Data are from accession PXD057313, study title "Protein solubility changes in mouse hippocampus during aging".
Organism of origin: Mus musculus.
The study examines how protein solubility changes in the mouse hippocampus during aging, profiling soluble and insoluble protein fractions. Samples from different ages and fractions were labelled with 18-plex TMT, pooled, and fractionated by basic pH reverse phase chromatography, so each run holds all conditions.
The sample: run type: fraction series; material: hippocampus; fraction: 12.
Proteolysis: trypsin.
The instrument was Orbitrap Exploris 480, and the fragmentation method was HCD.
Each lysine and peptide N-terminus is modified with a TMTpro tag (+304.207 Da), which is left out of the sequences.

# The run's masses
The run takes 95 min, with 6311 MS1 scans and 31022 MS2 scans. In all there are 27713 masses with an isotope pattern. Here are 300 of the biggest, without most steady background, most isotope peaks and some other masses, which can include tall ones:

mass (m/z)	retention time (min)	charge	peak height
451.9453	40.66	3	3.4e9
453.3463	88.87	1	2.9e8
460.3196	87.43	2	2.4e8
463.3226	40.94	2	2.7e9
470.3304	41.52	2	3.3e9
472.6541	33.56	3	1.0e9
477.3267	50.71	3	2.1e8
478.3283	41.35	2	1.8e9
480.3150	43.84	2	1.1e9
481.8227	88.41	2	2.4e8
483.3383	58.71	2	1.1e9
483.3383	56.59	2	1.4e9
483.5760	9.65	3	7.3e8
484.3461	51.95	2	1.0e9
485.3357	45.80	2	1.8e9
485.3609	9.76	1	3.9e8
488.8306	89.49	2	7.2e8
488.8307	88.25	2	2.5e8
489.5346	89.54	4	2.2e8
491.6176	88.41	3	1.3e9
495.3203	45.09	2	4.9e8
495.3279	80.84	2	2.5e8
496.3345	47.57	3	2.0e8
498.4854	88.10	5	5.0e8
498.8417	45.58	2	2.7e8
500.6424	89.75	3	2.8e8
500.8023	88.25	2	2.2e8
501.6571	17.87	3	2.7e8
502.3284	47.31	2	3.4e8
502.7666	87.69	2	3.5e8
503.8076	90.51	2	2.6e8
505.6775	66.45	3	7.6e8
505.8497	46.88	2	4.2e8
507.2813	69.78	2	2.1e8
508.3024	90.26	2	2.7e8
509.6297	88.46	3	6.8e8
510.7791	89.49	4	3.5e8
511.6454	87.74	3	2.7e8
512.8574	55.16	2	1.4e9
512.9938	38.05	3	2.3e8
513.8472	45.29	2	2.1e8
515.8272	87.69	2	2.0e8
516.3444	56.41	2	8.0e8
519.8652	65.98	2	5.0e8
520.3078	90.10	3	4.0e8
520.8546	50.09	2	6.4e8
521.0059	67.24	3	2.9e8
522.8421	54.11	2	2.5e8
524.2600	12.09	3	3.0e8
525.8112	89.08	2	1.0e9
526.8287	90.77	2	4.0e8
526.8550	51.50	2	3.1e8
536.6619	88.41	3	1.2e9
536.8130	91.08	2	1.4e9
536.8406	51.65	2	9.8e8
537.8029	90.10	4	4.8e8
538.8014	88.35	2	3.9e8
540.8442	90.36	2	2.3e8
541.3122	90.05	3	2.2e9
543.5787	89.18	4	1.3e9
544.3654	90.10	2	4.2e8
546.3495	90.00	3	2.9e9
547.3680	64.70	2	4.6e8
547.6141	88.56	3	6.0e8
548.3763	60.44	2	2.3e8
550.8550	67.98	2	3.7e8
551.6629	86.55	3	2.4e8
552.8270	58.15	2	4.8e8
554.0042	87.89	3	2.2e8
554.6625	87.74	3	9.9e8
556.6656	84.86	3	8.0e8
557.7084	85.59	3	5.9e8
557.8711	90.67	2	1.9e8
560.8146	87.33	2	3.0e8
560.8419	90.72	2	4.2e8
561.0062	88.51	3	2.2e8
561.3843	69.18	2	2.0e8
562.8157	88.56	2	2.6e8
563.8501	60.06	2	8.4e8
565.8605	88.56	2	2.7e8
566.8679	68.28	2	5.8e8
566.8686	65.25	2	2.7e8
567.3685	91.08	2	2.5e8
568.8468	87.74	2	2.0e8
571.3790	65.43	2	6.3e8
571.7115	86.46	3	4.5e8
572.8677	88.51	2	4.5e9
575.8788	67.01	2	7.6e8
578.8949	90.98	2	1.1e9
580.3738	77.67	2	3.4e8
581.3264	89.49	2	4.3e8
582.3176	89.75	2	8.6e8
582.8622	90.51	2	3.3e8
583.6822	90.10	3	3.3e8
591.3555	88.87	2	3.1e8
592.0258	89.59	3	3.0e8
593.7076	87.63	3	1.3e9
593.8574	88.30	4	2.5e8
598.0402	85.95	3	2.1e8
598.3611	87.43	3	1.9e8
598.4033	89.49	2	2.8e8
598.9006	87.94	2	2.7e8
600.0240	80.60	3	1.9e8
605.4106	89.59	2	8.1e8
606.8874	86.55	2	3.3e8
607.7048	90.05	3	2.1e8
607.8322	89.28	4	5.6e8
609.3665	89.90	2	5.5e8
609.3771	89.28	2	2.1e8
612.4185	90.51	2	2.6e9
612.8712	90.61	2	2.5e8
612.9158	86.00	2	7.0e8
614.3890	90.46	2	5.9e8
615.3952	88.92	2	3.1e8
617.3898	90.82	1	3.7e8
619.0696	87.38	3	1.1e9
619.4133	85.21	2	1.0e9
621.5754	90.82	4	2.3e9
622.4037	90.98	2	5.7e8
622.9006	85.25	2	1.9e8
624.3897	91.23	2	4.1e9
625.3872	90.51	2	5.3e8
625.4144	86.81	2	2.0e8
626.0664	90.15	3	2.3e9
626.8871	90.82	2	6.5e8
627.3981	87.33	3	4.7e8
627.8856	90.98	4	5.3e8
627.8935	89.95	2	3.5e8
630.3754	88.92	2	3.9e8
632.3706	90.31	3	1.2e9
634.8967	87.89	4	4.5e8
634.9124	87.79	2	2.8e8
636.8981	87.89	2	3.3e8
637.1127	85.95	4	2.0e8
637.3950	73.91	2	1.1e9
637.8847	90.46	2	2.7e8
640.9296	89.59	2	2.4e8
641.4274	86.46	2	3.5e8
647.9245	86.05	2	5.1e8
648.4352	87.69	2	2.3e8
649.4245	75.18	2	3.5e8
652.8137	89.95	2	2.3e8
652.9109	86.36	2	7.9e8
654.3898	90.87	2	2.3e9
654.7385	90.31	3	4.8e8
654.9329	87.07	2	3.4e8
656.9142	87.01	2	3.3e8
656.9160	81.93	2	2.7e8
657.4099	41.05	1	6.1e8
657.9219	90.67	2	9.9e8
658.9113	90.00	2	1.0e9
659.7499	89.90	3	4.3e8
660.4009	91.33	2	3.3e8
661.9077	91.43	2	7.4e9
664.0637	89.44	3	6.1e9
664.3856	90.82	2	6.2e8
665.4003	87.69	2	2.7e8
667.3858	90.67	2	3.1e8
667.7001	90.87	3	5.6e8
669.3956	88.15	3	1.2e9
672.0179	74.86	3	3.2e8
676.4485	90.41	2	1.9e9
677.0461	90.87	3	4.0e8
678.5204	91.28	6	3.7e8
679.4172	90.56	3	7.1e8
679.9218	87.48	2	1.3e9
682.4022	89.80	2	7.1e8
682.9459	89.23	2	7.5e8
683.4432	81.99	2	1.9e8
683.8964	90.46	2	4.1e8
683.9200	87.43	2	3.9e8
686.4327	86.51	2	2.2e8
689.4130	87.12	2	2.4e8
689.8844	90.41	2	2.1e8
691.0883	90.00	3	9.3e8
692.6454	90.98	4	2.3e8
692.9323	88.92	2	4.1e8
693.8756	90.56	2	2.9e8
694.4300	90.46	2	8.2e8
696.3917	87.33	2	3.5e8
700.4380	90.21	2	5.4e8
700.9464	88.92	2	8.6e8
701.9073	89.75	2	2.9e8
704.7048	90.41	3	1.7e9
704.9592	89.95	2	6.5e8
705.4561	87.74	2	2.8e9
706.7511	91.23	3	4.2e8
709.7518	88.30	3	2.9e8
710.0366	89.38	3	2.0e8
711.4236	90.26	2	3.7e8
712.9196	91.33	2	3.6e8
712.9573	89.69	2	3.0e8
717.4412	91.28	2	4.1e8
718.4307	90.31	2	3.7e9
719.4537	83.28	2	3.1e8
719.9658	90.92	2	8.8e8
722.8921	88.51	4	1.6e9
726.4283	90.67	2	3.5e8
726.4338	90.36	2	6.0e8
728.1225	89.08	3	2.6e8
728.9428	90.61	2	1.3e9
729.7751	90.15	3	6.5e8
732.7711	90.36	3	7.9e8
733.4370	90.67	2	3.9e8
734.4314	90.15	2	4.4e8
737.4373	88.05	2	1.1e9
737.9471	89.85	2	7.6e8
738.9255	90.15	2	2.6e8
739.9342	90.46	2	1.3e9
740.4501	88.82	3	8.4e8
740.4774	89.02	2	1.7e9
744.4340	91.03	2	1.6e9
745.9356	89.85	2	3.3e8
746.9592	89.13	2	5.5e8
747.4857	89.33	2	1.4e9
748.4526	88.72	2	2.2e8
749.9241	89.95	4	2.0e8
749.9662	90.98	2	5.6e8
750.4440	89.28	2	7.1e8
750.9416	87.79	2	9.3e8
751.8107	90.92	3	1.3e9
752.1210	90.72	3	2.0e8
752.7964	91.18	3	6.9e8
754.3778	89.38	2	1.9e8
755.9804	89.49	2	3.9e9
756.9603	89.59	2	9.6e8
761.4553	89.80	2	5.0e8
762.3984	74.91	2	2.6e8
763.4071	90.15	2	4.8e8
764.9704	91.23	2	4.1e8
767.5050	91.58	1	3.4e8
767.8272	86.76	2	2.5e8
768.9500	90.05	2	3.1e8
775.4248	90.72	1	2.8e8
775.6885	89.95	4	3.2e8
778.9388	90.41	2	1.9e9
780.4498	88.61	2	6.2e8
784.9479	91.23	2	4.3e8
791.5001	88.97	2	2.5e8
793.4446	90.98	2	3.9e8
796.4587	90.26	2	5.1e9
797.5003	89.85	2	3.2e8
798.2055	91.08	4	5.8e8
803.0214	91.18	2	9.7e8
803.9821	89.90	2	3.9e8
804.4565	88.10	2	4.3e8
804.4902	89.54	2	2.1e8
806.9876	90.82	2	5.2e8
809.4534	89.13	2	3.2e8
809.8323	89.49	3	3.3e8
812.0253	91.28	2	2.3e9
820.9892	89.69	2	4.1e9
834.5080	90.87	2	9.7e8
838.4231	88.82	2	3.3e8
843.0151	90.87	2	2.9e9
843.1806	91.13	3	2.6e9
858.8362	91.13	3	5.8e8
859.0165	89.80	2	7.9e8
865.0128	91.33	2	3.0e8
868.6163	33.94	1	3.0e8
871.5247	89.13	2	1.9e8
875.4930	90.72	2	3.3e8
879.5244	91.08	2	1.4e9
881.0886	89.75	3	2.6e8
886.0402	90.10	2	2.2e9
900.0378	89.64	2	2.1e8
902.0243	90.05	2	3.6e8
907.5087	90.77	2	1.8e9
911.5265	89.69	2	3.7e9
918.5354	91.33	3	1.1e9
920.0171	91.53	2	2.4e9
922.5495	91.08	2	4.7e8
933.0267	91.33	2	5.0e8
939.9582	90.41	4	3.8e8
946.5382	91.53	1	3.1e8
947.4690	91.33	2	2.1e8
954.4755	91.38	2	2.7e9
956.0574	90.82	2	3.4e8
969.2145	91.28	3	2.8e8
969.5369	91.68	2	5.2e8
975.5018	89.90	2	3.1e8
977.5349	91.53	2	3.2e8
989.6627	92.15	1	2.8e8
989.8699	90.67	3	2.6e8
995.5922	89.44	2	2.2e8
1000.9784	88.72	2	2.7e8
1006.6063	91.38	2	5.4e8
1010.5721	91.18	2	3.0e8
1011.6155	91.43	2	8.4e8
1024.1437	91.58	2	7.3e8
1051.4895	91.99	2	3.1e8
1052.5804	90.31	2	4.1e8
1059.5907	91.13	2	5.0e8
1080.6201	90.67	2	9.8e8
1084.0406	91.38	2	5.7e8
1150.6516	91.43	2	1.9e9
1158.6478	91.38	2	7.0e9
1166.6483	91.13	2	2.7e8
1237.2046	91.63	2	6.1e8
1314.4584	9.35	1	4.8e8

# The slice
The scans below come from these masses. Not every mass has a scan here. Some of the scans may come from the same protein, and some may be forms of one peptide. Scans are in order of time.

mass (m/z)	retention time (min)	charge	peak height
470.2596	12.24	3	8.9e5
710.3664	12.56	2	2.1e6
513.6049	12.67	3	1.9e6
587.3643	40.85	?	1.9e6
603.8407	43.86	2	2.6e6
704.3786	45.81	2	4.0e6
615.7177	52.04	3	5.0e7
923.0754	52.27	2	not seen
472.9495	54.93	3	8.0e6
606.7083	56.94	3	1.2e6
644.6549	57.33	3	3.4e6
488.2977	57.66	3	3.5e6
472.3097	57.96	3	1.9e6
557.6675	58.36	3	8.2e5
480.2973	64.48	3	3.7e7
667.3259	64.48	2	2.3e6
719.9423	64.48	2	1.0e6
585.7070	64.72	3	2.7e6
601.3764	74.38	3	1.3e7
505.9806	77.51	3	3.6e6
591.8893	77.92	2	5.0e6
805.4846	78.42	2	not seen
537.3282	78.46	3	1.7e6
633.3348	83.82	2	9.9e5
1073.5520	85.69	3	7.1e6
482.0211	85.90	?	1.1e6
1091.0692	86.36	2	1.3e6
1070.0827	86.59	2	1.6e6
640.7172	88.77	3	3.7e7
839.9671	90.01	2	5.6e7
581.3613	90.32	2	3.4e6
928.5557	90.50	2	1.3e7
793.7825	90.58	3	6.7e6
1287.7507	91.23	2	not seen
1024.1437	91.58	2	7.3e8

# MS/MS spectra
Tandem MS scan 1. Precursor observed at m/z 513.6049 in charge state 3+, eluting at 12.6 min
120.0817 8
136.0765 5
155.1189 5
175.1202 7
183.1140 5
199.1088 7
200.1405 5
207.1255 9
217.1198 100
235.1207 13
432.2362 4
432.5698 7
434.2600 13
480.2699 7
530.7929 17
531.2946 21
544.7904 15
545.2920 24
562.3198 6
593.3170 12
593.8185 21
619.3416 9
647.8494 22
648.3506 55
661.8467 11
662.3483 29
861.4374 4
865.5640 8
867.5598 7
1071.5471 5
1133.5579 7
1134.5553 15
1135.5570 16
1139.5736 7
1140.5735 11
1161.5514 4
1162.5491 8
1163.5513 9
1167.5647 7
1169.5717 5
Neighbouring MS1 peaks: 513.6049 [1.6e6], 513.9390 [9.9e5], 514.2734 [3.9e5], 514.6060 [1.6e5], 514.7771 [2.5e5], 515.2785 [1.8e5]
Peaks accounted for: 217.1198 = y2 | 434.2600 = b1 | 562.3198 = b2 | 619.3416 = b3 | 480.2699 = b6(2+) | 544.7904 = b7(2+) | 593.3170 = b8(2+) | 661.8467 = b9(2+) | 199.1088 = y2-H2O | 545.2920 = b2-NH3 | 1071.5471 = b7-NH3
Peptide: EQGPSREPHPT
Conf.: very strong
Source protein: mRNA (2'-O-methyladenosine-N(6)-)-methyltransferase (Pcif1, P59114)

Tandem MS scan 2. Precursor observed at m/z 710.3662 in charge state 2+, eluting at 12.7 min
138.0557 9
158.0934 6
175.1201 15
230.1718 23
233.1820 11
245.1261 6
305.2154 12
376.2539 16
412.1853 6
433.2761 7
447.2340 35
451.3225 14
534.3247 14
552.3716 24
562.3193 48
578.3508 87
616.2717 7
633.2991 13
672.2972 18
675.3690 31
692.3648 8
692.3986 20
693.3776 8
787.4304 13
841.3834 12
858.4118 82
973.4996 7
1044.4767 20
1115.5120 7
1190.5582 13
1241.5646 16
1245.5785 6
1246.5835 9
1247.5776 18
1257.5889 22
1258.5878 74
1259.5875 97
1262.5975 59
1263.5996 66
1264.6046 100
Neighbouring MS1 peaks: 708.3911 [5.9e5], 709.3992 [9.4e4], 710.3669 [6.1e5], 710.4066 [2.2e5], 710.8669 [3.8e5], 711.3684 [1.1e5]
Peaks accounted for: 175.1201 = y1 | 447.2340 = y4 | 633.2991 = y6 | 858.4118 = y8 | 1044.4767 = y10 | 376.2539 = b1 | 433.2761 = b2 | 562.3193 = b3 | 787.4304 = b5 | 973.4996 = b7 | 158.0934 = y1-NH3 | 245.1261 = y2-NH3 | 616.2717 = y6-NH3 | 841.3834 = y8-NH3 | 534.3247 = a3 | 412.1853 = internal GEPQ | 305.2154 = tag ion
Peptide: AGEPQGEGQSR
Conf.: very strong
Source protein: Proline-rich transmembrane protein 3 (Prrt3, Q6PE13)

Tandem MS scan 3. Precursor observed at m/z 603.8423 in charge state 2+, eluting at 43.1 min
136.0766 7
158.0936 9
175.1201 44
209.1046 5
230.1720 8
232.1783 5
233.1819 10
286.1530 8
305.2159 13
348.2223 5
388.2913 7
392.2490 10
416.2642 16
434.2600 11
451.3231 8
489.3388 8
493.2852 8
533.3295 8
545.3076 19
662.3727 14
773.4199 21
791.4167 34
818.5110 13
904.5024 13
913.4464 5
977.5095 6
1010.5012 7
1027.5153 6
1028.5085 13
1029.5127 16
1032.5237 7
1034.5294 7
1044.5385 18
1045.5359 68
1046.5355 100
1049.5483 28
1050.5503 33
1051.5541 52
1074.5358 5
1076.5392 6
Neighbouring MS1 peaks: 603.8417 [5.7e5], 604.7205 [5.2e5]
Peaks accounted for: 175.1201 = y1 | 416.2642 = y3 | 545.3076 = y4 | 773.4199 = y6 | 434.2600 = b1 | 533.3295 = b2 | 662.3727 = b3 | 791.4167 = b4 | 904.5024 = b5 | 158.0936 = y1-NH3 | 286.1530 = y2-NH3 | 305.2159 = tag ion
Peptide: EVEELQR
Conf.: very strong
Source protein: Regulator of microtubule dynamics protein 3 (Rmdn3, Q3UJU9)

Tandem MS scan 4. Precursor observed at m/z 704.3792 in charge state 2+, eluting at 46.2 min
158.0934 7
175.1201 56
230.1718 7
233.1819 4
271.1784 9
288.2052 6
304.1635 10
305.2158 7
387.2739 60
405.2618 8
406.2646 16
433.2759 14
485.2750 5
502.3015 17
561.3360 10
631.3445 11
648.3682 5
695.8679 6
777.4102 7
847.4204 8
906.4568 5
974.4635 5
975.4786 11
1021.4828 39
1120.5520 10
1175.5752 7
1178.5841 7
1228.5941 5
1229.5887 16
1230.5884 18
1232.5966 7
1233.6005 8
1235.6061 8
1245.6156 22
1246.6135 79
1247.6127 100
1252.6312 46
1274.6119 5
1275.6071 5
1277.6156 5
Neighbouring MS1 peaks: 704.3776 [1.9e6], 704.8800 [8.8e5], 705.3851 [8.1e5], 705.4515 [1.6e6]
Peaks accounted for: 175.1201 = y1 | 288.2052 = y2 | 387.2739 = y3 | 502.3015 = y4 | 631.3445 = y5 | 847.4204 = y7 | 975.4786 = y8 | 433.2759 = b1 | 561.3360 = b2 | 648.3682 = b3 | 777.4102 = b4 | 906.4568 = b5 | 1021.4828 = b6 | 1120.5520 = b7 | 158.0934 = y1-NH3 | 271.1784 = y2-NH3 | 485.2750 = y4-NH3 | 695.8679 = precursor-NH3(2+) | 305.2158 = tag ion
Peptide: QQSEEDVLR
Conf.: very strong
Source protein: CUGBP, Elav-like family member 5 (Celf5, A0A5F8MPH2)

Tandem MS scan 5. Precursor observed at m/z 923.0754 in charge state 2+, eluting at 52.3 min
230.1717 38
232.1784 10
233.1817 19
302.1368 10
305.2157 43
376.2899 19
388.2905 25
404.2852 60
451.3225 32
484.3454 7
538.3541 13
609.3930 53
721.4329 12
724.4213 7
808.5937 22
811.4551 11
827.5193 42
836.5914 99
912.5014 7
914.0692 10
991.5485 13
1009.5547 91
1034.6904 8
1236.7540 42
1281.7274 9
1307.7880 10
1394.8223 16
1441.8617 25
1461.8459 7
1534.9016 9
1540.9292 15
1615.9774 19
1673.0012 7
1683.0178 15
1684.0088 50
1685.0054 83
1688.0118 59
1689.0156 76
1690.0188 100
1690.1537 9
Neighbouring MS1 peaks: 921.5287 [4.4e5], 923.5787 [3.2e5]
Peaks accounted for: 451.3225 = y1 | 538.3541 = y2 | 609.3930 = y3 | 724.4213 = y4 | 811.4551 = y5 | 912.5014 = y6 | 1009.5547 = y7 | 1441.8617 = y8 | 721.4329 = y8(2+) | 404.2852 = b1 | 836.5914 = b2 | 1034.6904 = b4 | 1236.7540 = b6 | 1307.7880 = b7 | 1394.8223 = b8 | 991.5485 = y7-H2O | 376.2899 = a1 | 808.5937 = a2 | 914.0692 = precursor-H2O(2+) | 305.2157 = tag ion
Peptide: VKPTSDASK
Conf.: very strong
Source protein: Microtubule-associated protein 6 (Map6, Q7TSJ2)

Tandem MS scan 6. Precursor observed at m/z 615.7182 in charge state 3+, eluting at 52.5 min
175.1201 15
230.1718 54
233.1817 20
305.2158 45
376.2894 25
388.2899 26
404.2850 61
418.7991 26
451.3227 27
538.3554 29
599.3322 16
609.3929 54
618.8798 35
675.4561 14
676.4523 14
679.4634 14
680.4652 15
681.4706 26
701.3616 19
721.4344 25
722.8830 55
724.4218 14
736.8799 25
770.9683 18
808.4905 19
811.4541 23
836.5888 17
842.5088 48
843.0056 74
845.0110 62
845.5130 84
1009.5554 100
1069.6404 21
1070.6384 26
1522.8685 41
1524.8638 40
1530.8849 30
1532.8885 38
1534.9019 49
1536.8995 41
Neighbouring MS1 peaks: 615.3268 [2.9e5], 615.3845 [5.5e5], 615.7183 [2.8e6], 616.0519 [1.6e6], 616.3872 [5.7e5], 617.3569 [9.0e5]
The same neutral mass as scan 5, in a different charge state and at about the same time. Shared peaks include that scan's b2, y1, y2, y3, y4, y5, y7 and y8(2+).
Peaks accounted for: 451.3227 = y1 | 538.3554 = y2 | 609.3929 = y3 | 724.4218 = y4 | 811.4541 = y5 | 1009.5554 = y7 | 721.4344 = y8(2+) | 404.2850 = b1 | 836.5888 = b2 | 418.7991 = b2(2+) | 618.8798 = b6(2+) | 376.2894 = a1 | 305.2158 = tag ion
Peptide: VKPTSDASK
Conf.: very strong
Source protein: Microtubule-associated protein 6 (Map6, Q7TSJ2)

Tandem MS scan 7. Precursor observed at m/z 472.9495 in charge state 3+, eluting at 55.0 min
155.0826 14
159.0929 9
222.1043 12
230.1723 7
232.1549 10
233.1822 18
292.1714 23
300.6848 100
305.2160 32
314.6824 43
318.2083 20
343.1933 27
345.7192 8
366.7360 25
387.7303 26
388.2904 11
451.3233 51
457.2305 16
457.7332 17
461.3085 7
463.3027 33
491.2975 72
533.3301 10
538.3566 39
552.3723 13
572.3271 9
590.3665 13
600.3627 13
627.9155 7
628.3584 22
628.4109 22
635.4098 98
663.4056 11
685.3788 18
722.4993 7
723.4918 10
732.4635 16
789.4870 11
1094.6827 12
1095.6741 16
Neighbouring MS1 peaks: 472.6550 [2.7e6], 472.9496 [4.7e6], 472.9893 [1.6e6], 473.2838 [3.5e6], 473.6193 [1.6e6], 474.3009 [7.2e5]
Peaks accounted for: 451.3233 = y1 | 538.3566 = y2 | 635.4098 = y3 | 318.2083 = y3(2+) | 732.4635 = y4 | 366.7360 = y4(2+) | 789.4870 = y5 | 491.2975 = b1 | 628.3584 = b2 | 314.6824 = b2(2+) | 685.3788 = b3 | 343.1933 = b3(2+) | 463.3027 = a1 | 600.3627 = a2 | 155.0826 = internal GP | 159.0929 = immonium W | 305.2160 = tag ion
Peptide: WHGPPSK
Conf.: very strong
Source protein: Signal-induced proliferation-associated 1-like protein 2 (Sipa1l2, Q80TE4)

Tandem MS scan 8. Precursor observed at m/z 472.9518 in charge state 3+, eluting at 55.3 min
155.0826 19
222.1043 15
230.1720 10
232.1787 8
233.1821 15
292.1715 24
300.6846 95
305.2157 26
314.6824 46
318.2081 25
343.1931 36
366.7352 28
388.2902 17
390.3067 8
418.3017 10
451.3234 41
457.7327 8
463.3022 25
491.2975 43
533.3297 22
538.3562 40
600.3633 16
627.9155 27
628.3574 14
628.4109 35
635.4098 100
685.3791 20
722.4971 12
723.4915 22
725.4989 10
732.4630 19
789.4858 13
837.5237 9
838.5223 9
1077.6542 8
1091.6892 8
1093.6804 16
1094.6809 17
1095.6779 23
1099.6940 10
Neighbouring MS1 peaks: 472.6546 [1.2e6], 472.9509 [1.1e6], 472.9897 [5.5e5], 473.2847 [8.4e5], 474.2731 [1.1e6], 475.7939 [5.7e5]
Same precursor as scan 7 and at about the same time. Shared peaks include scan 7's b3(2+), y1, y2, y3, y3(2+), y4, y4(2+) and y5.
Peaks accounted for: 451.3234 = y1 | 538.3562 = y2 | 635.4098 = y3 | 318.2081 = y3(2+) | 732.4630 = y4 | 366.7352 = y4(2+) | 789.4858 = y5 | 491.2975 = b1 | 628.3574 = b2 | 314.6824 = b2(2+) | 685.3791 = b3 | 343.1931 = b3(2+) | 463.3022 = a1 | 600.3633 = a2 | 155.0826 = internal GP | 305.2157 = tag ion
Peptide: WHGPPSK
Conf.: very strong
Source protein: Signal-induced proliferation-associated 1-like protein 2 (Sipa1l2, Q80TE4)

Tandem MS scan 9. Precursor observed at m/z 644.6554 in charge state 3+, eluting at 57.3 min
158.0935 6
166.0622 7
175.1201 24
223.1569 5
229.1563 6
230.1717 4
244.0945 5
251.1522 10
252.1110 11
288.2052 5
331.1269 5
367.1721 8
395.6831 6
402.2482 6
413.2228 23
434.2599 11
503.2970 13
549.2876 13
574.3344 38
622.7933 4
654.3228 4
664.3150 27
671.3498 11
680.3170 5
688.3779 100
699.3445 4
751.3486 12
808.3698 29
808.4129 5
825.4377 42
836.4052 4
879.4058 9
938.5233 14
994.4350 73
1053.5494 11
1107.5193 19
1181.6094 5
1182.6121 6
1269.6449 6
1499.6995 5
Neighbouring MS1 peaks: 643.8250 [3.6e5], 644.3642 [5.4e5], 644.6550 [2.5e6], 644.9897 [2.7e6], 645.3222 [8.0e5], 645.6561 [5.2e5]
Peaks accounted for: 175.1201 = y1 | 288.2052 = y2 | 402.2482 = y3 | 503.2970 = y4 | 574.3344 = y5 | 688.3779 = y6 | 825.4377 = y7 | 413.2228 = y7(2+) | 938.5233 = y8 | 1053.5494 = y9 | 1181.6094 = y11 | 434.2599 = b1 | 549.2876 = b2 | 664.3150 = b3 | 751.3486 = b4 | 808.3698 = b5 | 879.4058 = b6 | 994.4350 = b7 | 1107.5193 = b8 | 622.7933 = b9(2+) | 158.0935 = y1-NH3 | 671.3498 = y6-NH3 | 808.4129 = y7-NH3 | 223.1569 = internal LH-CO | 244.0945 = internal GAD | 251.1522 = internal LH | 252.1110 = internal HN | 331.1269 = internal DSGA | 1182.6121 = y11 iso1
Peptide: EDDSGADLHNATNLR
Conf.: very strong
Source protein: Uncharacterized protein KIAA0930 homolog (Q3UE31)

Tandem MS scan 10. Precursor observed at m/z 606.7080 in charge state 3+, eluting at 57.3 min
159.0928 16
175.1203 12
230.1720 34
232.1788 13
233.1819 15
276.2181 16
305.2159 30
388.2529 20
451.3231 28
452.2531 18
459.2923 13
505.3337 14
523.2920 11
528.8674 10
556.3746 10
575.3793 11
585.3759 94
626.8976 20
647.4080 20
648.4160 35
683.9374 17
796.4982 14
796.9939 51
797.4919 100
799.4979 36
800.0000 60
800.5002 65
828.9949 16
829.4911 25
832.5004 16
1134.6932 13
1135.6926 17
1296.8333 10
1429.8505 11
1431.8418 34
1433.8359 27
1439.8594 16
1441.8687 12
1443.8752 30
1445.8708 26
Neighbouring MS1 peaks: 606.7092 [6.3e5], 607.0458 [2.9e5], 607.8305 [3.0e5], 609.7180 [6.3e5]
Peaks accounted for: 451.3231 = y1 | 556.3746 = y4(2+) | 648.4160 = y6(2+) | 683.9374 = y7(2+) | 452.2531 = b1 | 523.2920 = b2 | 459.2923 = b2-CH4SO | 585.3759 = precursor-CH4SO(3+) | 305.2159 = tag ion
Peptide: M(+15.99)APSVEKK
Conf.: strong
Source protein: Cytoplasmic dynein 1 heavy chain 1 (Dync1h1, Q9JHU4)

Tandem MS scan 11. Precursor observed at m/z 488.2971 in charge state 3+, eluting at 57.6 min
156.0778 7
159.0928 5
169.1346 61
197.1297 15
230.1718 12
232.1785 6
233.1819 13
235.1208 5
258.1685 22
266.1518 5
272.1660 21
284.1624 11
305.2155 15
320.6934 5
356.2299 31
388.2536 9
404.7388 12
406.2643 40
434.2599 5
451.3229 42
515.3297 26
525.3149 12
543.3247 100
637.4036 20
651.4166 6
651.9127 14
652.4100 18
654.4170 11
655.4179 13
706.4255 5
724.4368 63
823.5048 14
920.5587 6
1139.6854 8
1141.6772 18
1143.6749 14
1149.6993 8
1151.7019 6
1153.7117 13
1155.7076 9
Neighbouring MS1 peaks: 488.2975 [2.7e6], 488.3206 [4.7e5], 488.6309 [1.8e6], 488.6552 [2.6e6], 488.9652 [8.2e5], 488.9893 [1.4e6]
Peaks accounted for: 451.3229 = y1 | 637.4036 = y2 | 724.4368 = y3 | 823.5048 = y4 | 920.5587 = y5 | 406.2643 = b1 | 543.3247 = b2 | 272.1660 = b2(2+) | 320.6934 = b3(2+) | 706.4255 = y3-H2O | 525.3149 = b2-H2O | 404.7388 = b5-H2O(2+) | 515.3297 = a2 | 169.1346 = internal PV-CO | 197.1297 = internal PV | 235.1208 = internal HP | 266.1518 = internal PVS-H2O | 284.1624 = internal PVS | 159.0928 = immonium W | 305.2155 = tag ion
Peptide: THPVSWK
Conf.: very strong
Source protein: Pleiotropic regulator 1 (Plrg1, Q922V4) (or a close relative)

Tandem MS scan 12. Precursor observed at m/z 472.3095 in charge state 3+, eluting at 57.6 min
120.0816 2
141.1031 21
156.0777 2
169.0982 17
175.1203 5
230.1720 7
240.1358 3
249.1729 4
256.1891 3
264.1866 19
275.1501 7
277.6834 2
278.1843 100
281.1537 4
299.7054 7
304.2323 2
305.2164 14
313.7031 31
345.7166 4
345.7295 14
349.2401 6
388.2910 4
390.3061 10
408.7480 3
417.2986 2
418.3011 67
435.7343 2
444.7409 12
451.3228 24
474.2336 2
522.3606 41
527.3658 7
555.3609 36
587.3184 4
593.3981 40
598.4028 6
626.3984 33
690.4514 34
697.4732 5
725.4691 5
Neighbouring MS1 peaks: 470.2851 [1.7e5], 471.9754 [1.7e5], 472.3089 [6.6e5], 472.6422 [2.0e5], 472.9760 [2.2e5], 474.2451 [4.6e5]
Peaks accounted for: 451.3228 = y1 | 522.3606 = y2 | 593.3981 = y3 | 690.4514 = y4 | 345.7295 = y4(2+) | 418.3011 = b1 | 555.3609 = b2 | 278.1843 = b2(2+) | 626.3984 = b3 | 313.7031 = b3(2+) | 725.4691 = b4 | 390.3061 = a1 | 527.3658 = a2 | 598.4028 = a3 | 697.4732 = a4 | 141.1031 = internal PA-CO | 169.0982 = internal PA | 240.1358 = internal PAA | 305.2164 = tag ion
Peptide: LHAVPAAK
Conf.: very strong
Source protein: Fibroblast growth factor receptor 1 (Fgfr1, P16092)

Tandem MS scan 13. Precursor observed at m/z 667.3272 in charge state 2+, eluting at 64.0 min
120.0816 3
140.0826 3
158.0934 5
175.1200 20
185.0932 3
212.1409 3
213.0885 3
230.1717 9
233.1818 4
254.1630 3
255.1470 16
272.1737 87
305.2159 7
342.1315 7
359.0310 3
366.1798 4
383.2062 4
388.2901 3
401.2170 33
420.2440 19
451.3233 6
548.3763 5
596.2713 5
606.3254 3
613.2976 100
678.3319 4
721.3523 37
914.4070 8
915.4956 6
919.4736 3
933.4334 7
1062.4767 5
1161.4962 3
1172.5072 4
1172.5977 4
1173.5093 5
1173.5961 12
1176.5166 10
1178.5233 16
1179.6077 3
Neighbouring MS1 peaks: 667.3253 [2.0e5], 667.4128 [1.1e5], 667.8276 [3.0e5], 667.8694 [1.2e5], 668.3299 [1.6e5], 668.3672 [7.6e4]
Peaks accounted for: 175.1200 = y1 | 272.1737 = y2 | 401.2170 = y3 | 613.2976 = y5 | 914.4070 = y7 | 420.2440 = b1 | 606.3254 = b2 | 721.3523 = b3 | 933.4334 = b5 | 1062.4767 = b6 | 158.0934 = y1-NH3 | 254.1630 = y2-H2O | 255.1470 = y2-NH3 | 383.2062 = y3-H2O | 596.2713 = y5-NH3 | 185.0932 = internal DP-CO | 213.0885 = internal DP | 342.1315 = internal PDE | 305.2159 = tag ion
Peptide: DWDPDEPR
Conf.: very strong
Source protein: unspecific monooxygenase (Cyp2j9, Q9CRQ9)

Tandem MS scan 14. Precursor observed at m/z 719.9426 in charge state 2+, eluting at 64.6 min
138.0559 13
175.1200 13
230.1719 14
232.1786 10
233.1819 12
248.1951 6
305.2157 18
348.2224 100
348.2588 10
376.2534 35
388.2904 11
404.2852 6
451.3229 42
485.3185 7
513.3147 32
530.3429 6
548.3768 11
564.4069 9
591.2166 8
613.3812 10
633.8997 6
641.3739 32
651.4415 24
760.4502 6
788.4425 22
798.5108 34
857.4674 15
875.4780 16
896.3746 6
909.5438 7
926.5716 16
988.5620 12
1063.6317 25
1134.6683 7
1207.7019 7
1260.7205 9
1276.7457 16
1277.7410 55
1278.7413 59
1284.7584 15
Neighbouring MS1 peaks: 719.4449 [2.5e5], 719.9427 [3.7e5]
Peaks accounted for: 451.3229 = y1 | 564.4069 = y2 | 651.4415 = y3 | 798.5108 = y4 | 926.5716 = y5 | 1063.6317 = y6 | 376.2534 = b1 | 513.3147 = b2 | 641.3739 = b3 | 788.4425 = b4 | 875.4780 = b5 | 988.5620 = b6 | 909.5438 = y5-NH3 | 857.4674 = b5-H2O | 348.2588 = a1 | 485.3185 = a2 | 613.3812 = a3 | 760.4502 = a4 | 305.2157 = tag ion
Peptide: AHQFSIK
Conf.: very strong
Source protein: Serine/threonine-protein kinase MRCK beta (Cdc42bpb, Q7TT50)

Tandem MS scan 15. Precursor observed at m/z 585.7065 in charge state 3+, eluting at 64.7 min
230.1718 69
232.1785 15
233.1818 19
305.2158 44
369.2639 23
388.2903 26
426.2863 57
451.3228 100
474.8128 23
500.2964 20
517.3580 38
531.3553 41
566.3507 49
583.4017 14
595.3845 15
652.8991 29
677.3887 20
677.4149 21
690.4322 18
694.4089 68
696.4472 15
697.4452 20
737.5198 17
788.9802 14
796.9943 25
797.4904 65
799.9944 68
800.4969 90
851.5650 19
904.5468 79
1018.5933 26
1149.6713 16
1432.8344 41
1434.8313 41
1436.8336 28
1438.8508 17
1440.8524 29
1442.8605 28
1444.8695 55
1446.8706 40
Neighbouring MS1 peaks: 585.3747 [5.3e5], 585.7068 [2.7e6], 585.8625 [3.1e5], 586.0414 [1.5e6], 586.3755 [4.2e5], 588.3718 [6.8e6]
Peaks accounted for: 451.3228 = y1 | 566.3507 = y2 | 694.4089 = y3 | 904.5468 = y5 | 1018.5933 = y6 | 737.5198 = b1 | 369.2639 = b1(2+) | 851.5650 = b2 | 426.2863 = b2(2+) | 474.8128 = b3(2+) | 531.3553 = b4(2+) | 595.3845 = b5(2+) | 652.8991 = b6(2+) | 677.3887 = y3-NH3 | 305.2158 = tag ion
Peptide: KNPIQDK
Conf.: very strong
Source protein: Intermembrane lipid transfer protein VPS13C (Vps13c, Q8BX70)

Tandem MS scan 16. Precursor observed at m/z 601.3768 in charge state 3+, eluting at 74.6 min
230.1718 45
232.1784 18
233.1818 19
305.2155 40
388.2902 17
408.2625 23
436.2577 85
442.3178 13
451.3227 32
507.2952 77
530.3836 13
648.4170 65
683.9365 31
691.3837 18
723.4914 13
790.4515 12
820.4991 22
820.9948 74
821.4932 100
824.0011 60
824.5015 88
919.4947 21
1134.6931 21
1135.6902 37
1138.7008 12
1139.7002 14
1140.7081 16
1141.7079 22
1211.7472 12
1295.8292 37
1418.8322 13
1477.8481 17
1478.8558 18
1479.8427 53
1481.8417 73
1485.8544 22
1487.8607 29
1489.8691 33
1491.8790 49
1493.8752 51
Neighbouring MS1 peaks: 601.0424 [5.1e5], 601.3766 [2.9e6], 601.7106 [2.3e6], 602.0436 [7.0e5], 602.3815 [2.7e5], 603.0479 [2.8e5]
Compared with scan 10, this peptide measures about 15.99 Da lighter. Shared peaks include that scan's y1, y6(2+) and y7(2+). Moved by the same mass: that scan's b1 to 436.2577, b2 to 507.2952.
Peaks accounted for: 451.3227 = y1 | 442.3178 = y2(2+) | 1295.8292 = y6 | 648.4170 = y6(2+) | 683.9365 = y7(2+) | 436.2577 = b1 | 507.2952 = b2 | 691.3837 = b4 | 790.4515 = b5 | 919.4947 = b6 | 408.2625 = a1 | 305.2155 = tag ion
Peptide: MAPSVEKK
Conf.: very strong
Source protein: Cytoplasmic dynein 1 heavy chain 1 (Dync1h1, Q9JHU4)

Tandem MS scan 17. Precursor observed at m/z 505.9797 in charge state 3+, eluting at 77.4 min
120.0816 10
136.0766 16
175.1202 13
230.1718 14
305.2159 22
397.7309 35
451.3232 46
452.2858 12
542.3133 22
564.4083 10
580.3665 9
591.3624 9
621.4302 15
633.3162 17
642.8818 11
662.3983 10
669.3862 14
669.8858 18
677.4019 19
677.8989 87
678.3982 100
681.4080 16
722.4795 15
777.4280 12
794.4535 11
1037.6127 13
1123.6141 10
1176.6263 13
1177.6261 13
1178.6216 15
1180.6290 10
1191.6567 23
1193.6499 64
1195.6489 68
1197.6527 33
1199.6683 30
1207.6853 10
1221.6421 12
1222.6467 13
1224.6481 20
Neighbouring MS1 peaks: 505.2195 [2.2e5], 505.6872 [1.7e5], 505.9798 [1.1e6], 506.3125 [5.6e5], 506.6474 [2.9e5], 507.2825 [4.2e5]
Peaks accounted for: 451.3232 = y1 | 564.4083 = y2 | 621.4302 = y3 | 722.4795 = y4 | 452.2858 = b1 | 794.4535 = b4 | 397.7309 = b4(2+) | 591.3624 = b2-NH3 | 662.3983 = b3-NH3 | 777.4280 = b4-NH3 | 120.0816 = immonium F | 305.2159 = tag ion
Peptide: FRADTGLK
Conf.: very strong
Source protein: Serine/threonine-protein kinase MRCK beta (Cdc42bpb, Q7TT50)

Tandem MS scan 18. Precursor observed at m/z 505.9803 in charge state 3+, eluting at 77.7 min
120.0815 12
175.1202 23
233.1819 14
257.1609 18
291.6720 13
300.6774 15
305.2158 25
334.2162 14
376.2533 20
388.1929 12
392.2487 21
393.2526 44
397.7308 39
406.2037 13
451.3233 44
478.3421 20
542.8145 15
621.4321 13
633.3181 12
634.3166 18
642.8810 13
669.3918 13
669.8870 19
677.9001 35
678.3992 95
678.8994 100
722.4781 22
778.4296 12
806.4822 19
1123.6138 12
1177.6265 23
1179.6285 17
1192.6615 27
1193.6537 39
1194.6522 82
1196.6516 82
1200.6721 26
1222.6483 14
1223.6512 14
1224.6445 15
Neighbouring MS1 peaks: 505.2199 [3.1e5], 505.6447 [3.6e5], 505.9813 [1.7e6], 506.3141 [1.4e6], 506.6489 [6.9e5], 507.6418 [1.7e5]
Same precursor as scan 17 and at about the same time. Shared peaks include that scan's b4(2+), y1, y3 and y4.
Peaks accounted for: 451.3233 = y1 | 621.4321 = y3 | 722.4781 = y4 | 397.7308 = b4(2+) | 120.0815 = immonium F | 305.2158 = tag ion
Peptide: FRADTGLK
Conf.: strong
Source protein: Serine/threonine-protein kinase MRCK beta (Cdc42bpb, Q7TT50)

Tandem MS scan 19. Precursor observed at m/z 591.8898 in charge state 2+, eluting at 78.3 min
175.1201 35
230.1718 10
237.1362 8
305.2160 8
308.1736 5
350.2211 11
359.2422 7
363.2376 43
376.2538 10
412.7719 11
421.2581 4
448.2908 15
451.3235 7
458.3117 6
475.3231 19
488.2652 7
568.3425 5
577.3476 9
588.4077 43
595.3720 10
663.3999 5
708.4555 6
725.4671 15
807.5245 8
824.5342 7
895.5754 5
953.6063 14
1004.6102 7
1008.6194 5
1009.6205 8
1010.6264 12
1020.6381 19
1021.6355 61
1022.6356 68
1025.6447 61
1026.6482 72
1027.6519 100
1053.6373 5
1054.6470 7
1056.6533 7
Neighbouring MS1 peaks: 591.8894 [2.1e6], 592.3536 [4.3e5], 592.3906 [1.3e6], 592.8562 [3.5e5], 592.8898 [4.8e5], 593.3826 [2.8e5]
Peaks accounted for: 175.1201 = y1 | 359.2422 = y3 | 458.3117 = y4 | 595.3720 = y5 | 708.4555 = y6 | 807.5245 = y7 | 376.2538 = b1 | 475.3231 = b2 | 588.4077 = b3 | 725.4671 = b4 | 363.2376 = b4(2+) | 824.5342 = b5 | 412.7719 = b5(2+) | 895.5754 = b6 | 448.2908 = b6(2+) | 308.1736 = internal HVA | 350.2211 = internal VLH | 421.2581 = internal LHVA | 305.2160 = tag ion
Peptide: AVLHVALR
Conf.: very strong
Source protein: Glucose-6-phosphate isomerase (Gpi, P06745)

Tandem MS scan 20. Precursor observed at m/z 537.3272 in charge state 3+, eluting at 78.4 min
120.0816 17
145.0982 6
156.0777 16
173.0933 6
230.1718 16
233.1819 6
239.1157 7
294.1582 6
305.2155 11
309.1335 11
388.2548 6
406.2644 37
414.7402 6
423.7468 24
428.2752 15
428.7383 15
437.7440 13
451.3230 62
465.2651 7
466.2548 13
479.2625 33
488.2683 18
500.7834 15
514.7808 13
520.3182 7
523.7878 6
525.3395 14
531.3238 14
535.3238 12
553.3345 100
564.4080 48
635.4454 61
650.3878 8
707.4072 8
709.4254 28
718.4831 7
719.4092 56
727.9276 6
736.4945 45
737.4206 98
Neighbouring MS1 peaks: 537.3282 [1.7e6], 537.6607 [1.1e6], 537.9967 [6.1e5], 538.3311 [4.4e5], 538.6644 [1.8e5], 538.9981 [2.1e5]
Peaks accounted for: 451.3230 = y1 | 564.4080 = y2 | 635.4454 = y3 | 736.4945 = y4 | 406.2644 = b1 | 553.3345 = b2 | 650.3878 = b3 | 737.4206 = b4 | 437.7440 = b5(2+) | 488.2683 = b6(2+) | 523.7878 = b7(2+) | 718.4831 = y4-H2O | 428.2752 = y5-H2O(2+) | 520.3182 = y7-H2O(2+) | 535.3238 = b2-H2O | 719.4092 = b4-H2O | 428.7383 = b5-H2O(2+) | 479.2625 = b6-H2O(2+) | 514.7808 = b7-H2O(2+) | 525.3395 = a2 | 709.4254 = a4 | 531.3238 = precursor-H2O(3+) | 145.0982 = internal TA-CO | 173.0933 = internal TA | 239.1157 = internal HT | 120.0816 = immonium F | 305.2155 = tag ion
Peptide: TFPSHTALK
Conf.: very strong
Source protein: Zinc finger and BTB domain containing 16 (Zbtb16, Q3UQ17)

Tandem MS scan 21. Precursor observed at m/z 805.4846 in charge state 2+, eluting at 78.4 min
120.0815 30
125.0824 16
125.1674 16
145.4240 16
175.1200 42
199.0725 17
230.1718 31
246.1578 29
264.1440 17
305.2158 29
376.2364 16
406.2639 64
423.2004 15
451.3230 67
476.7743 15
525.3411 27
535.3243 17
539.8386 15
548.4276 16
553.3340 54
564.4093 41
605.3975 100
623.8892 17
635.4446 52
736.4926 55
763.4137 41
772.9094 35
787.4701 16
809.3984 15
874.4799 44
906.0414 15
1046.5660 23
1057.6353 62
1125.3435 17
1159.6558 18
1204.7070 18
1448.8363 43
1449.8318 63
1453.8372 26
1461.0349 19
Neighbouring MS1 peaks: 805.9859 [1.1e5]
The same neutral mass as scan 20, in a different charge state and at about the same time. Recurring here: that scan's b1, b2, y1, y2, y3 and y4.
Peaks accounted for: 451.3230 = y1 | 564.4093 = y2 | 635.4446 = y3 | 736.4926 = y4 | 1057.6353 = y7 | 1204.7070 = y8 | 406.2639 = b1 | 553.3340 = b2 | 874.4799 = b5 | 1046.5660 = b7 | 1159.6558 = b8 | 535.3243 = b2-H2O | 525.3411 = a2 | 423.2004 = internal PSHT | 120.0815 = immonium F | 305.2158 = tag ion
Peptide: TFPSHTALK
Conf.: very strong
Source protein: Zinc finger and BTB domain containing 16 (Zbtb16, Q3UQ17)

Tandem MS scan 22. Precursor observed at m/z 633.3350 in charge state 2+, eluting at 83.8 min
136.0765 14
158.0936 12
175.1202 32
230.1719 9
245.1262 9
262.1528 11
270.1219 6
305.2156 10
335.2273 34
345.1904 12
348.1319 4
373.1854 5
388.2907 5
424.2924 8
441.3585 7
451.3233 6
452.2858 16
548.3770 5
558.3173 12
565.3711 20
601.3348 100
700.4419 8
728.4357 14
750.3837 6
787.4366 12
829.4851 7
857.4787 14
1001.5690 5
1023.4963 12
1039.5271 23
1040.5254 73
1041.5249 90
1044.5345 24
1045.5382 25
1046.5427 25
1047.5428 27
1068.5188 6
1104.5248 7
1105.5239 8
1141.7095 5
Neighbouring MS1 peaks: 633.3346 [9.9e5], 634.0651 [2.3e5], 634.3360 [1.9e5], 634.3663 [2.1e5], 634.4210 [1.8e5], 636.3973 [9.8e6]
Peaks accounted for: 175.1202 = y1 | 262.1528 = y2 | 452.2858 = b1 | 565.3711 = b2 | 728.4357 = b3 | 857.4787 = b4 | 158.0936 = y1-NH3 | 245.1262 = y2-NH3 | 345.1904 = y3-CH4SO | 750.3837 = y6-CH4SO | 424.2924 = a1 | 700.4419 = a3 | 829.4851 = a4 | 601.3348 = precursor-CH4SO(2+) | 136.0765 = immonium Y | 305.2156 = tag ion
Peptide: FLYEM(+15.99)SR
Conf.: very strong
Source protein: Disheveled-associated activator of morphogenesis 2 (Daam2, Q80U19)

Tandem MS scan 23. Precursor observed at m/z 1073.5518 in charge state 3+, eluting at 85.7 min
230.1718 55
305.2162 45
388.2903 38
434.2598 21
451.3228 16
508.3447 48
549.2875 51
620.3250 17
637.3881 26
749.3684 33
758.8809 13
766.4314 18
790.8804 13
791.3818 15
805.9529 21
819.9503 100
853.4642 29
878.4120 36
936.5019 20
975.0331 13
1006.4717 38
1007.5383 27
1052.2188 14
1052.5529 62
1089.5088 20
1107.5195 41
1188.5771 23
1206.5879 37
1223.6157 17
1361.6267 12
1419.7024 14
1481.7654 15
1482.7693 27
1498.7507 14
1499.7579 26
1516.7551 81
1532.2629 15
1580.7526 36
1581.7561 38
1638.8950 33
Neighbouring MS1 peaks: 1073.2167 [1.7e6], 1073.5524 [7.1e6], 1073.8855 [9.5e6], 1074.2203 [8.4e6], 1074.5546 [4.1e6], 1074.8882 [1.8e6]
Peaks accounted for: 451.3228 = y1 | 508.3447 = y2 | 637.3881 = y3 | 766.4314 = y4 | 853.4642 = y5 | 1580.7526 = y12 | 790.8804 = y12(2+) | 434.2598 = b1 | 549.2875 = b2 | 620.3250 = b3 | 749.3684 = b4 | 878.4120 = b5 | 1006.4717 = b6 | 1107.5195 = b7 | 1206.5879 = b8 | 1638.8950 = b9 | 819.9503 = b9(2+) | 1007.5383 = y7-CH4SO | 1419.7024 = y11-CH4SO | 1516.7551 = y12-CH4SO | 758.8809 = y12-CH4SO(2+) | 1089.5088 = b7-H2O | 1188.5771 = b8-H2O | 936.5019 = b12-H2O(2+) | 1052.2188 = precursor-CH4SO(3+) | 305.2162 = tag ion | 791.3818 = y12(2+) iso1 | 1581.7561 = y12 iso1
Peptide: EDAEEQTVKPGPEEAM(+15.99)SEEGK
Conf.: very strong
Source protein: Microtubule-associated protein 1A (Map1a, Q9QYR6)

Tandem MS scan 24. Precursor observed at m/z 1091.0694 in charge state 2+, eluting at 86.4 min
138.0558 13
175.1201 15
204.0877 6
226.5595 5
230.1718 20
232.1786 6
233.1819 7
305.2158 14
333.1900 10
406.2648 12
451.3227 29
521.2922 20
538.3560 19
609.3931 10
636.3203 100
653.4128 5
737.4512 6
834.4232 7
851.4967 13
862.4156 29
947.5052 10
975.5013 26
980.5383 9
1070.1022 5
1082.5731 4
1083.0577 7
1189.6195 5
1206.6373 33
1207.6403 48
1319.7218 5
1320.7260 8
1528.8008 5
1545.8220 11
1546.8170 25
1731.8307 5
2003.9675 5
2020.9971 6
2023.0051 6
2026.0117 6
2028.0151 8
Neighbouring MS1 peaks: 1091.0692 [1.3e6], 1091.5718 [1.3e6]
Peaks accounted for: 451.3227 = y1 | 538.3560 = y2 | 609.3931 = y3 | 737.4512 = y4 | 851.4967 = y5 | 980.5383 = y6 | 1206.6373 = y8 | 1319.7218 = y9 | 1545.8220 = y11 | 406.2648 = b1 | 521.2922 = b2 | 636.3203 = b3 | 862.4156 = b5 | 975.5013 = b6 | 1189.6195 = y8-NH3 | 1528.8008 = y11-NH3 | 834.4232 = a5 | 947.5052 = a6 | 305.2158 = tag ion | 1207.6403 = y8 iso1 | 1320.7260 = y9 iso1
Peptide: TDDPELPEENQASK
Conf.: very strong
Source protein: Complement C5 (C5, P06684)

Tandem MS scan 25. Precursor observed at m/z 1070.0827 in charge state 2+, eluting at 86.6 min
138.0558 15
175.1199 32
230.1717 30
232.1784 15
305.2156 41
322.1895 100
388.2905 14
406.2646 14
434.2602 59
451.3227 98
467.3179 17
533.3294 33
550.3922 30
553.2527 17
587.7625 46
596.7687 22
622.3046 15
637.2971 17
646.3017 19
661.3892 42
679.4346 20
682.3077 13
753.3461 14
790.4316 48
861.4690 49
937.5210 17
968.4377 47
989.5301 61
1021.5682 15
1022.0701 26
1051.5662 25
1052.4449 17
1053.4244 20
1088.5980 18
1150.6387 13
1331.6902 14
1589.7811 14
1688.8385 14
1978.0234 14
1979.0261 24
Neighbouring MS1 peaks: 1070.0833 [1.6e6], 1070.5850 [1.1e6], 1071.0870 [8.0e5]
Peaks accounted for: 451.3227 = y1 | 550.3922 = y2 | 679.4346 = y3 | 937.5210 = y5 | 1051.5662 = y6 | 1150.6387 = y7 | 434.2602 = b1 | 533.3294 = b2 | 661.3892 = b3 | 790.4316 = b4 | 861.4690 = b5 | 989.5301 = b6 | 1088.5980 = b7 | 1331.6902 = b9 | 1589.7811 = b11 | 1688.8385 = b12 | 406.2646 = a1 | 305.2156 = tag ion
Peptide: EVQEAQVNEEEVK
Conf.: very strong
Source protein: Ras association domain-containing protein 8 (Rassf8, Q8CJ96)

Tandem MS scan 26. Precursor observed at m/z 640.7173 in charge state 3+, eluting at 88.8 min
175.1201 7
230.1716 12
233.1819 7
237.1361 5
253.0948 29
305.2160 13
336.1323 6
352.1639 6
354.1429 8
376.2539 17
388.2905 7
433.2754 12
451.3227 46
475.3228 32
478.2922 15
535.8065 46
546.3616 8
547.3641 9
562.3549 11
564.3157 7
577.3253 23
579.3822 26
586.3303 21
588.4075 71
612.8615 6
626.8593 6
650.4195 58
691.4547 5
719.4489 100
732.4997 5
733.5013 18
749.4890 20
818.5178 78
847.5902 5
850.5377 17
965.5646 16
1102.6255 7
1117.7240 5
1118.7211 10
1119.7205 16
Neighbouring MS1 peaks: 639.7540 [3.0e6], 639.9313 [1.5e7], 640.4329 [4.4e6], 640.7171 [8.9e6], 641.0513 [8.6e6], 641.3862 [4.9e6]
Peaks accounted for: 451.3227 = y1 | 579.3822 = y2 | 650.4195 = y3 | 749.4890 = y4 | 850.5377 = y5 | 965.5646 = y6 | 1102.6255 = y7 | 376.2539 = b1 | 475.3228 = b2 | 588.4075 = b3 | 719.4489 = b4 | 818.5178 = b5 | 478.2922 = b6(2+) | 535.8065 = b7(2+) | 586.3303 = b8(2+) | 562.3549 = y2-NH3 | 577.3253 = b8-H2O(2+) | 626.8593 = b9-H2O(2+) | 691.4547 = a4 | 237.1361 = internal VH | 253.0948 = internal HD | 336.1323 = internal HDT-H2O | 352.1639 = internal VHD | 354.1429 = internal HDT | 305.2160 = tag ion
Peptide: AVLMVHDTVAQK
Conf.: very strong
Source protein: MAGUK p55 subfamily member 3 (Mpp3, O88910)

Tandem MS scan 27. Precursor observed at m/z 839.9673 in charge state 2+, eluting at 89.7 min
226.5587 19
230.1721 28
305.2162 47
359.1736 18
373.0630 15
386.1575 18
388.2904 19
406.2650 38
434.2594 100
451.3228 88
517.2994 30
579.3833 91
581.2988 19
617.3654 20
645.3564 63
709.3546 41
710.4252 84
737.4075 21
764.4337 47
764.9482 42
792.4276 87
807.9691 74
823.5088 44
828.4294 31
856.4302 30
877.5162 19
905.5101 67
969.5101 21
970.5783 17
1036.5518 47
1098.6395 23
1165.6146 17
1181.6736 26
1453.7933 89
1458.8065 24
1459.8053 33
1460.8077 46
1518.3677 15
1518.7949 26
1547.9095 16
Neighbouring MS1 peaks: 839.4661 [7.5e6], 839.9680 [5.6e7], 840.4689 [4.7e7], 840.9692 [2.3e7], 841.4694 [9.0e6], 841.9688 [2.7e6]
Peaks accounted for: 451.3228 = y1 | 579.3833 = y2 | 710.4252 = y3 | 823.5088 = y4 | 970.5783 = y5 | 1098.6395 = y6 | 434.2594 = b1 | 581.2988 = b2 | 709.3546 = b3 | 856.4302 = b4 | 969.5101 = b5 | 1181.6736 = y7-CH4SO | 517.2994 = b2-CH4SO | 645.3564 = b3-CH4SO | 792.4276 = b4-CH4SO | 905.5101 = b5-CH4SO | 1036.5518 = b6-CH4SO | 406.2650 = a1 | 828.4294 = a4 | 807.9691 = precursor-CH4SO(2+) | 305.2162 = tag ion
Peptide: EM(+15.99)QFLMQK
Conf.: very strong
Source protein: Microtubule-associated protein 1A (Map1a, Q9QYR6)

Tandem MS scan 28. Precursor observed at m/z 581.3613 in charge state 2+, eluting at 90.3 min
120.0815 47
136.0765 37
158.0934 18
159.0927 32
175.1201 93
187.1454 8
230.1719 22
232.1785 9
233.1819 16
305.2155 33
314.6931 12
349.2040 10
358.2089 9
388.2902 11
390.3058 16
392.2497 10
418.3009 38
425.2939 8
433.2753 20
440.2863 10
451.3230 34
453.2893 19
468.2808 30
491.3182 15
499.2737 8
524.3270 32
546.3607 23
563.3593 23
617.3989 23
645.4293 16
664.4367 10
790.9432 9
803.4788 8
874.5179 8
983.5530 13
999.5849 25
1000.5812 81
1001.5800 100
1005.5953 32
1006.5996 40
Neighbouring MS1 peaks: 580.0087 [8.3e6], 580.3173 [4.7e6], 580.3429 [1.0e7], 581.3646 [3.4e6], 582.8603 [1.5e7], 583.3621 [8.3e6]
Peaks accounted for: 175.1201 = y1 | 433.2753 = b1 | 546.3607 = b2 | 617.3989 = b3 | 803.4788 = b4 | 874.5179 = b5 | 158.0934 = y1-NH3 | 159.0927 = immonium W | 305.2155 = tag ion
Peptide: QIAWALR
Conf.: very strong
Source protein: Exocyst complex component 1 (Exoc1, Q6P1Y9)

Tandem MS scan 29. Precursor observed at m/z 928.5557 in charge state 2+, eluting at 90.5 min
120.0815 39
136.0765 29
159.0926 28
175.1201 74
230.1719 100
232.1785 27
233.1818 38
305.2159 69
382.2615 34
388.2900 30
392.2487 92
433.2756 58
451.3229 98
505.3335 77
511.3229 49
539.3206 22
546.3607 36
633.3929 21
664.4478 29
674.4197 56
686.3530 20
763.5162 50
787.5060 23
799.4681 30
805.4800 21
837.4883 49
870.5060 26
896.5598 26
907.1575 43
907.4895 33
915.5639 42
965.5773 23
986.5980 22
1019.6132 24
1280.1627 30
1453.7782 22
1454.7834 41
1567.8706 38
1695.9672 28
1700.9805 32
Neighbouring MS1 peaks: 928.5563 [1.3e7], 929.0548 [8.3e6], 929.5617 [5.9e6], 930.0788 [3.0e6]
Peaks accounted for: 451.3229 = y1 | 837.4883 = y5 | 392.2487 = b1 | 505.3335 = b2 | 633.3929 = b3 | 805.4800 = b5 | 1019.6132 = b7 | 305.2159 = tag ion
Peptide: SIQATLTPSAMK
Conf.: strong
Source protein: Mitogen-activated protein kinase 6 (Mapk6, Q61532)

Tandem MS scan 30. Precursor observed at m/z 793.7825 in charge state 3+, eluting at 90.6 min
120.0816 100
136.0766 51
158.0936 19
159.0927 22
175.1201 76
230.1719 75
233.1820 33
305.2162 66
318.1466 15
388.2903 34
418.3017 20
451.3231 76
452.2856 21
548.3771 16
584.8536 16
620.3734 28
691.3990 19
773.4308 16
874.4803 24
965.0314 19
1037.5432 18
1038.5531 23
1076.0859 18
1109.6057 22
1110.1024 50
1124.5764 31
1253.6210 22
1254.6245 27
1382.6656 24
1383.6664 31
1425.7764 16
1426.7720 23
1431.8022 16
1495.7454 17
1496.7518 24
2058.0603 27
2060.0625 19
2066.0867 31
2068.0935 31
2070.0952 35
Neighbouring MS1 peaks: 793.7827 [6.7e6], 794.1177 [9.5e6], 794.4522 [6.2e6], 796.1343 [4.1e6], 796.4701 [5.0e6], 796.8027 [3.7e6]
Peaks accounted for: 175.1201 = y1 | 773.4308 = y7 | 874.4803 = y8 | 1037.5432 = y9 | 1124.5764 = y10 | 1253.6210 = y11 | 1382.6656 = y12 | 1495.7454 = y13 | 452.2856 = b1 | 158.0936 = y1-NH3 | 120.0816 = immonium F | 136.0766 = immonium Y | 305.2162 = tag ion | 1038.5531 = y9 iso1 | 1254.6245 = y11 iso1 | 1383.6664 = y12 iso1 | 1496.7518 = y13 iso1
Peptide: FKIEESYTLNSNLGR
Conf.: very strong
Source protein: Leukocyte elastase inhibitor A (Serpinb1a, Q9D154)

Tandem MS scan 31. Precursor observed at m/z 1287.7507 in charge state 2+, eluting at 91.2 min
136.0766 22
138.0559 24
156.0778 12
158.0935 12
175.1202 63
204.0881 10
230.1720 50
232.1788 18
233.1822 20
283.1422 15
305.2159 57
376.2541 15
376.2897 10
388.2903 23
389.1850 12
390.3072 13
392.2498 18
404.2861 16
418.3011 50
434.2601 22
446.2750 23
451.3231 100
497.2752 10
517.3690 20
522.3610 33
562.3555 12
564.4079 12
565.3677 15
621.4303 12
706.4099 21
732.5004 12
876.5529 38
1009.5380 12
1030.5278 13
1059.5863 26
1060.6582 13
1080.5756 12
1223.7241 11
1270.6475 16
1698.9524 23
Peaks accounted for: 451.3231 = y1 | 522.3610 = y2 | 621.4303 = y3 | 876.5529 = y6 | 434.2601 = b1 | 1009.5380 = b5 | 1080.5756 = b6 | 1698.9524 = b9 | 305.2159 = tag ion
Peptide: EWFLEAAKDPSAVAK
Conf.: very strong
Source protein: Glucose-6-phosphate isomerase (Gpi, P06745)

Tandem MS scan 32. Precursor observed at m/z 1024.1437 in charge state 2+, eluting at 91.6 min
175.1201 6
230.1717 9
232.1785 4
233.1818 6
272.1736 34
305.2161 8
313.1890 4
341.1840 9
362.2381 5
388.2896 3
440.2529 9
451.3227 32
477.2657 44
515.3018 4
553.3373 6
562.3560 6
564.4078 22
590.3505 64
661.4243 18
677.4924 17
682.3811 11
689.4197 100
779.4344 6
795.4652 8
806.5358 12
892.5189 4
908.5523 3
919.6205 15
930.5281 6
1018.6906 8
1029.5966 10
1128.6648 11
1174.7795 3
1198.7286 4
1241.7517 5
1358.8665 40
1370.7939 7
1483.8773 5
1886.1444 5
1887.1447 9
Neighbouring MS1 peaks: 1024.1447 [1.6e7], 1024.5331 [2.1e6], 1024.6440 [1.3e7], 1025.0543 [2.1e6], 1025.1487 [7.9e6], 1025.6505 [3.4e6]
Peaks accounted for: 451.3227 = y1 | 564.4078 = y2 | 677.4924 = y3 | 806.5358 = y4 | 919.6205 = y5 | 1018.6906 = y6 | 1174.7795 = y8 | 1358.8665 = y10 | 362.2381 = b1 | 477.2657 = b2 | 590.3505 = b3 | 689.4197 = b4 | 930.5281 = b7 | 1029.5966 = b8 | 1128.6648 = b9 | 1241.7517 = b10 | 1370.7939 = b11 | 1483.8773 = b12 | 562.3560 = a3 | 661.4243 = a4 | 341.1840 = internal VPSG | 440.2529 = internal PSGVV | 553.3373 = internal PSGVVL | 305.2161 = tag ion
Peptide: GDLVPSGVVLELLK
Conf.: very strong
Source protein: Adenylate kinase isoenzyme 5 (Ak5, Q920P5)

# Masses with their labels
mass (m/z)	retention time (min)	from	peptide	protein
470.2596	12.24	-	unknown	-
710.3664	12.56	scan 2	AGEPQGEGQSR	Prrt3
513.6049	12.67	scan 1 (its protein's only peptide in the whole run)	EQGPSREPHPT	Pcif1 (rests on one peptide)
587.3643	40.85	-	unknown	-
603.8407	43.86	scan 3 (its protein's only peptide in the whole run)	EVEELQR	Rmdn3 (rests on one peptide)
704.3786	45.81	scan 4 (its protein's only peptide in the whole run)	QQSEEDVLR	Celf5 (rests on one peptide)
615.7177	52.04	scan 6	VKPTSDASK	Map6
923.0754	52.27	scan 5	VKPTSDASK	Map6
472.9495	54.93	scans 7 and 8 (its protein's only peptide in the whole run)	WHGPPSK	Sipa1l2 (rests on one peptide)
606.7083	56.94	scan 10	M(+15.99)APSVEKK	Dync1h1
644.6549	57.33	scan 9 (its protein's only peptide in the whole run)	EDDSGADLHNATNLR	Uncharacterized protein KIAA0930 homolog (Q3UE31) (rests on one peptide)
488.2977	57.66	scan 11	THPVSWK	Plrg1 (or a close relative)
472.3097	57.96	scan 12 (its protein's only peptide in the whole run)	LHAVPAAK	Fgfr1 (rests on one peptide)
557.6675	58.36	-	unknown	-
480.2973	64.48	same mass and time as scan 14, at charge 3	AHQFSIK	Cdc42bpb
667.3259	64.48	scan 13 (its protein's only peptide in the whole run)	DWDPDEPR	Cyp2j9 (rests on one peptide)
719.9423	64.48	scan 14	AHQFSIK	Cdc42bpb
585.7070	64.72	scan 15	KNPIQDK	Vps13c
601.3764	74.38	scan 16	MAPSVEKK	Dync1h1
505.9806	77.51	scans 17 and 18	FRADTGLK	Cdc42bpb
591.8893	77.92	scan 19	AVLHVALR	Gpi
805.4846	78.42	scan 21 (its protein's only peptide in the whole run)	TFPSHTALK	Zbtb16 (rests on one peptide)
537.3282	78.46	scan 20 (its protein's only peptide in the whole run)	TFPSHTALK	Zbtb16 (rests on one peptide)
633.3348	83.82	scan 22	FLYEM(+15.99)SR	Daam2
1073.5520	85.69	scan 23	EDAEEQTVKPGPEEAM(+15.99)SEEGK	Map1a
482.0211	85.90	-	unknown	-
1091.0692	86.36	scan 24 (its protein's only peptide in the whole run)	TDDPELPEENQASK	C5 (rests on one peptide)
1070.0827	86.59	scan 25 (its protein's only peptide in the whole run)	EVQEAQVNEEEVK	Rassf8 (rests on one peptide)
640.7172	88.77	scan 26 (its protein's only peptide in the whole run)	AVLMVHDTVAQK	Mpp3 (rests on one peptide)
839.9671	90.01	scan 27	EM(+15.99)QFLMQK	Map1a
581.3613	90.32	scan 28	QIAWALR	Exoc1
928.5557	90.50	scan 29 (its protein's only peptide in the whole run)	SIQATLTPSAMK	Mapk6 (rests on one peptide)
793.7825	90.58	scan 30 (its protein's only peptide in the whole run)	FKIEESYTLNSNLGR	Serpinb1a (rests on one peptide)
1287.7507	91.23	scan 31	EWFLEAAKDPSAVAK	Gpi
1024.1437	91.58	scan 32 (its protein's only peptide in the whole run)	GDLVPSGVVLELLK	Ak5 (rests on one peptide)

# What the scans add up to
- Scans 14, 17 and 18: 2 peptides of Serine/threonine-protein kinase MRCK beta (Cdc42bpb, Q7TT50). These scans cover residues 936-943 and 1026-1032 of its 1713 residues.
- Scans 19 and 31: 2 peptides of Glucose-6-phosphate isomerase (Gpi, P06745). These scans cover residues 97-104 and 227-241 of its 558 residues.
- Scans 23 and 27: 2 peptides of Microtubule-associated protein 1A (Map1a, Q9QYR6). These scans cover residues 211-218 and 1036-1056 of its 2776 residues.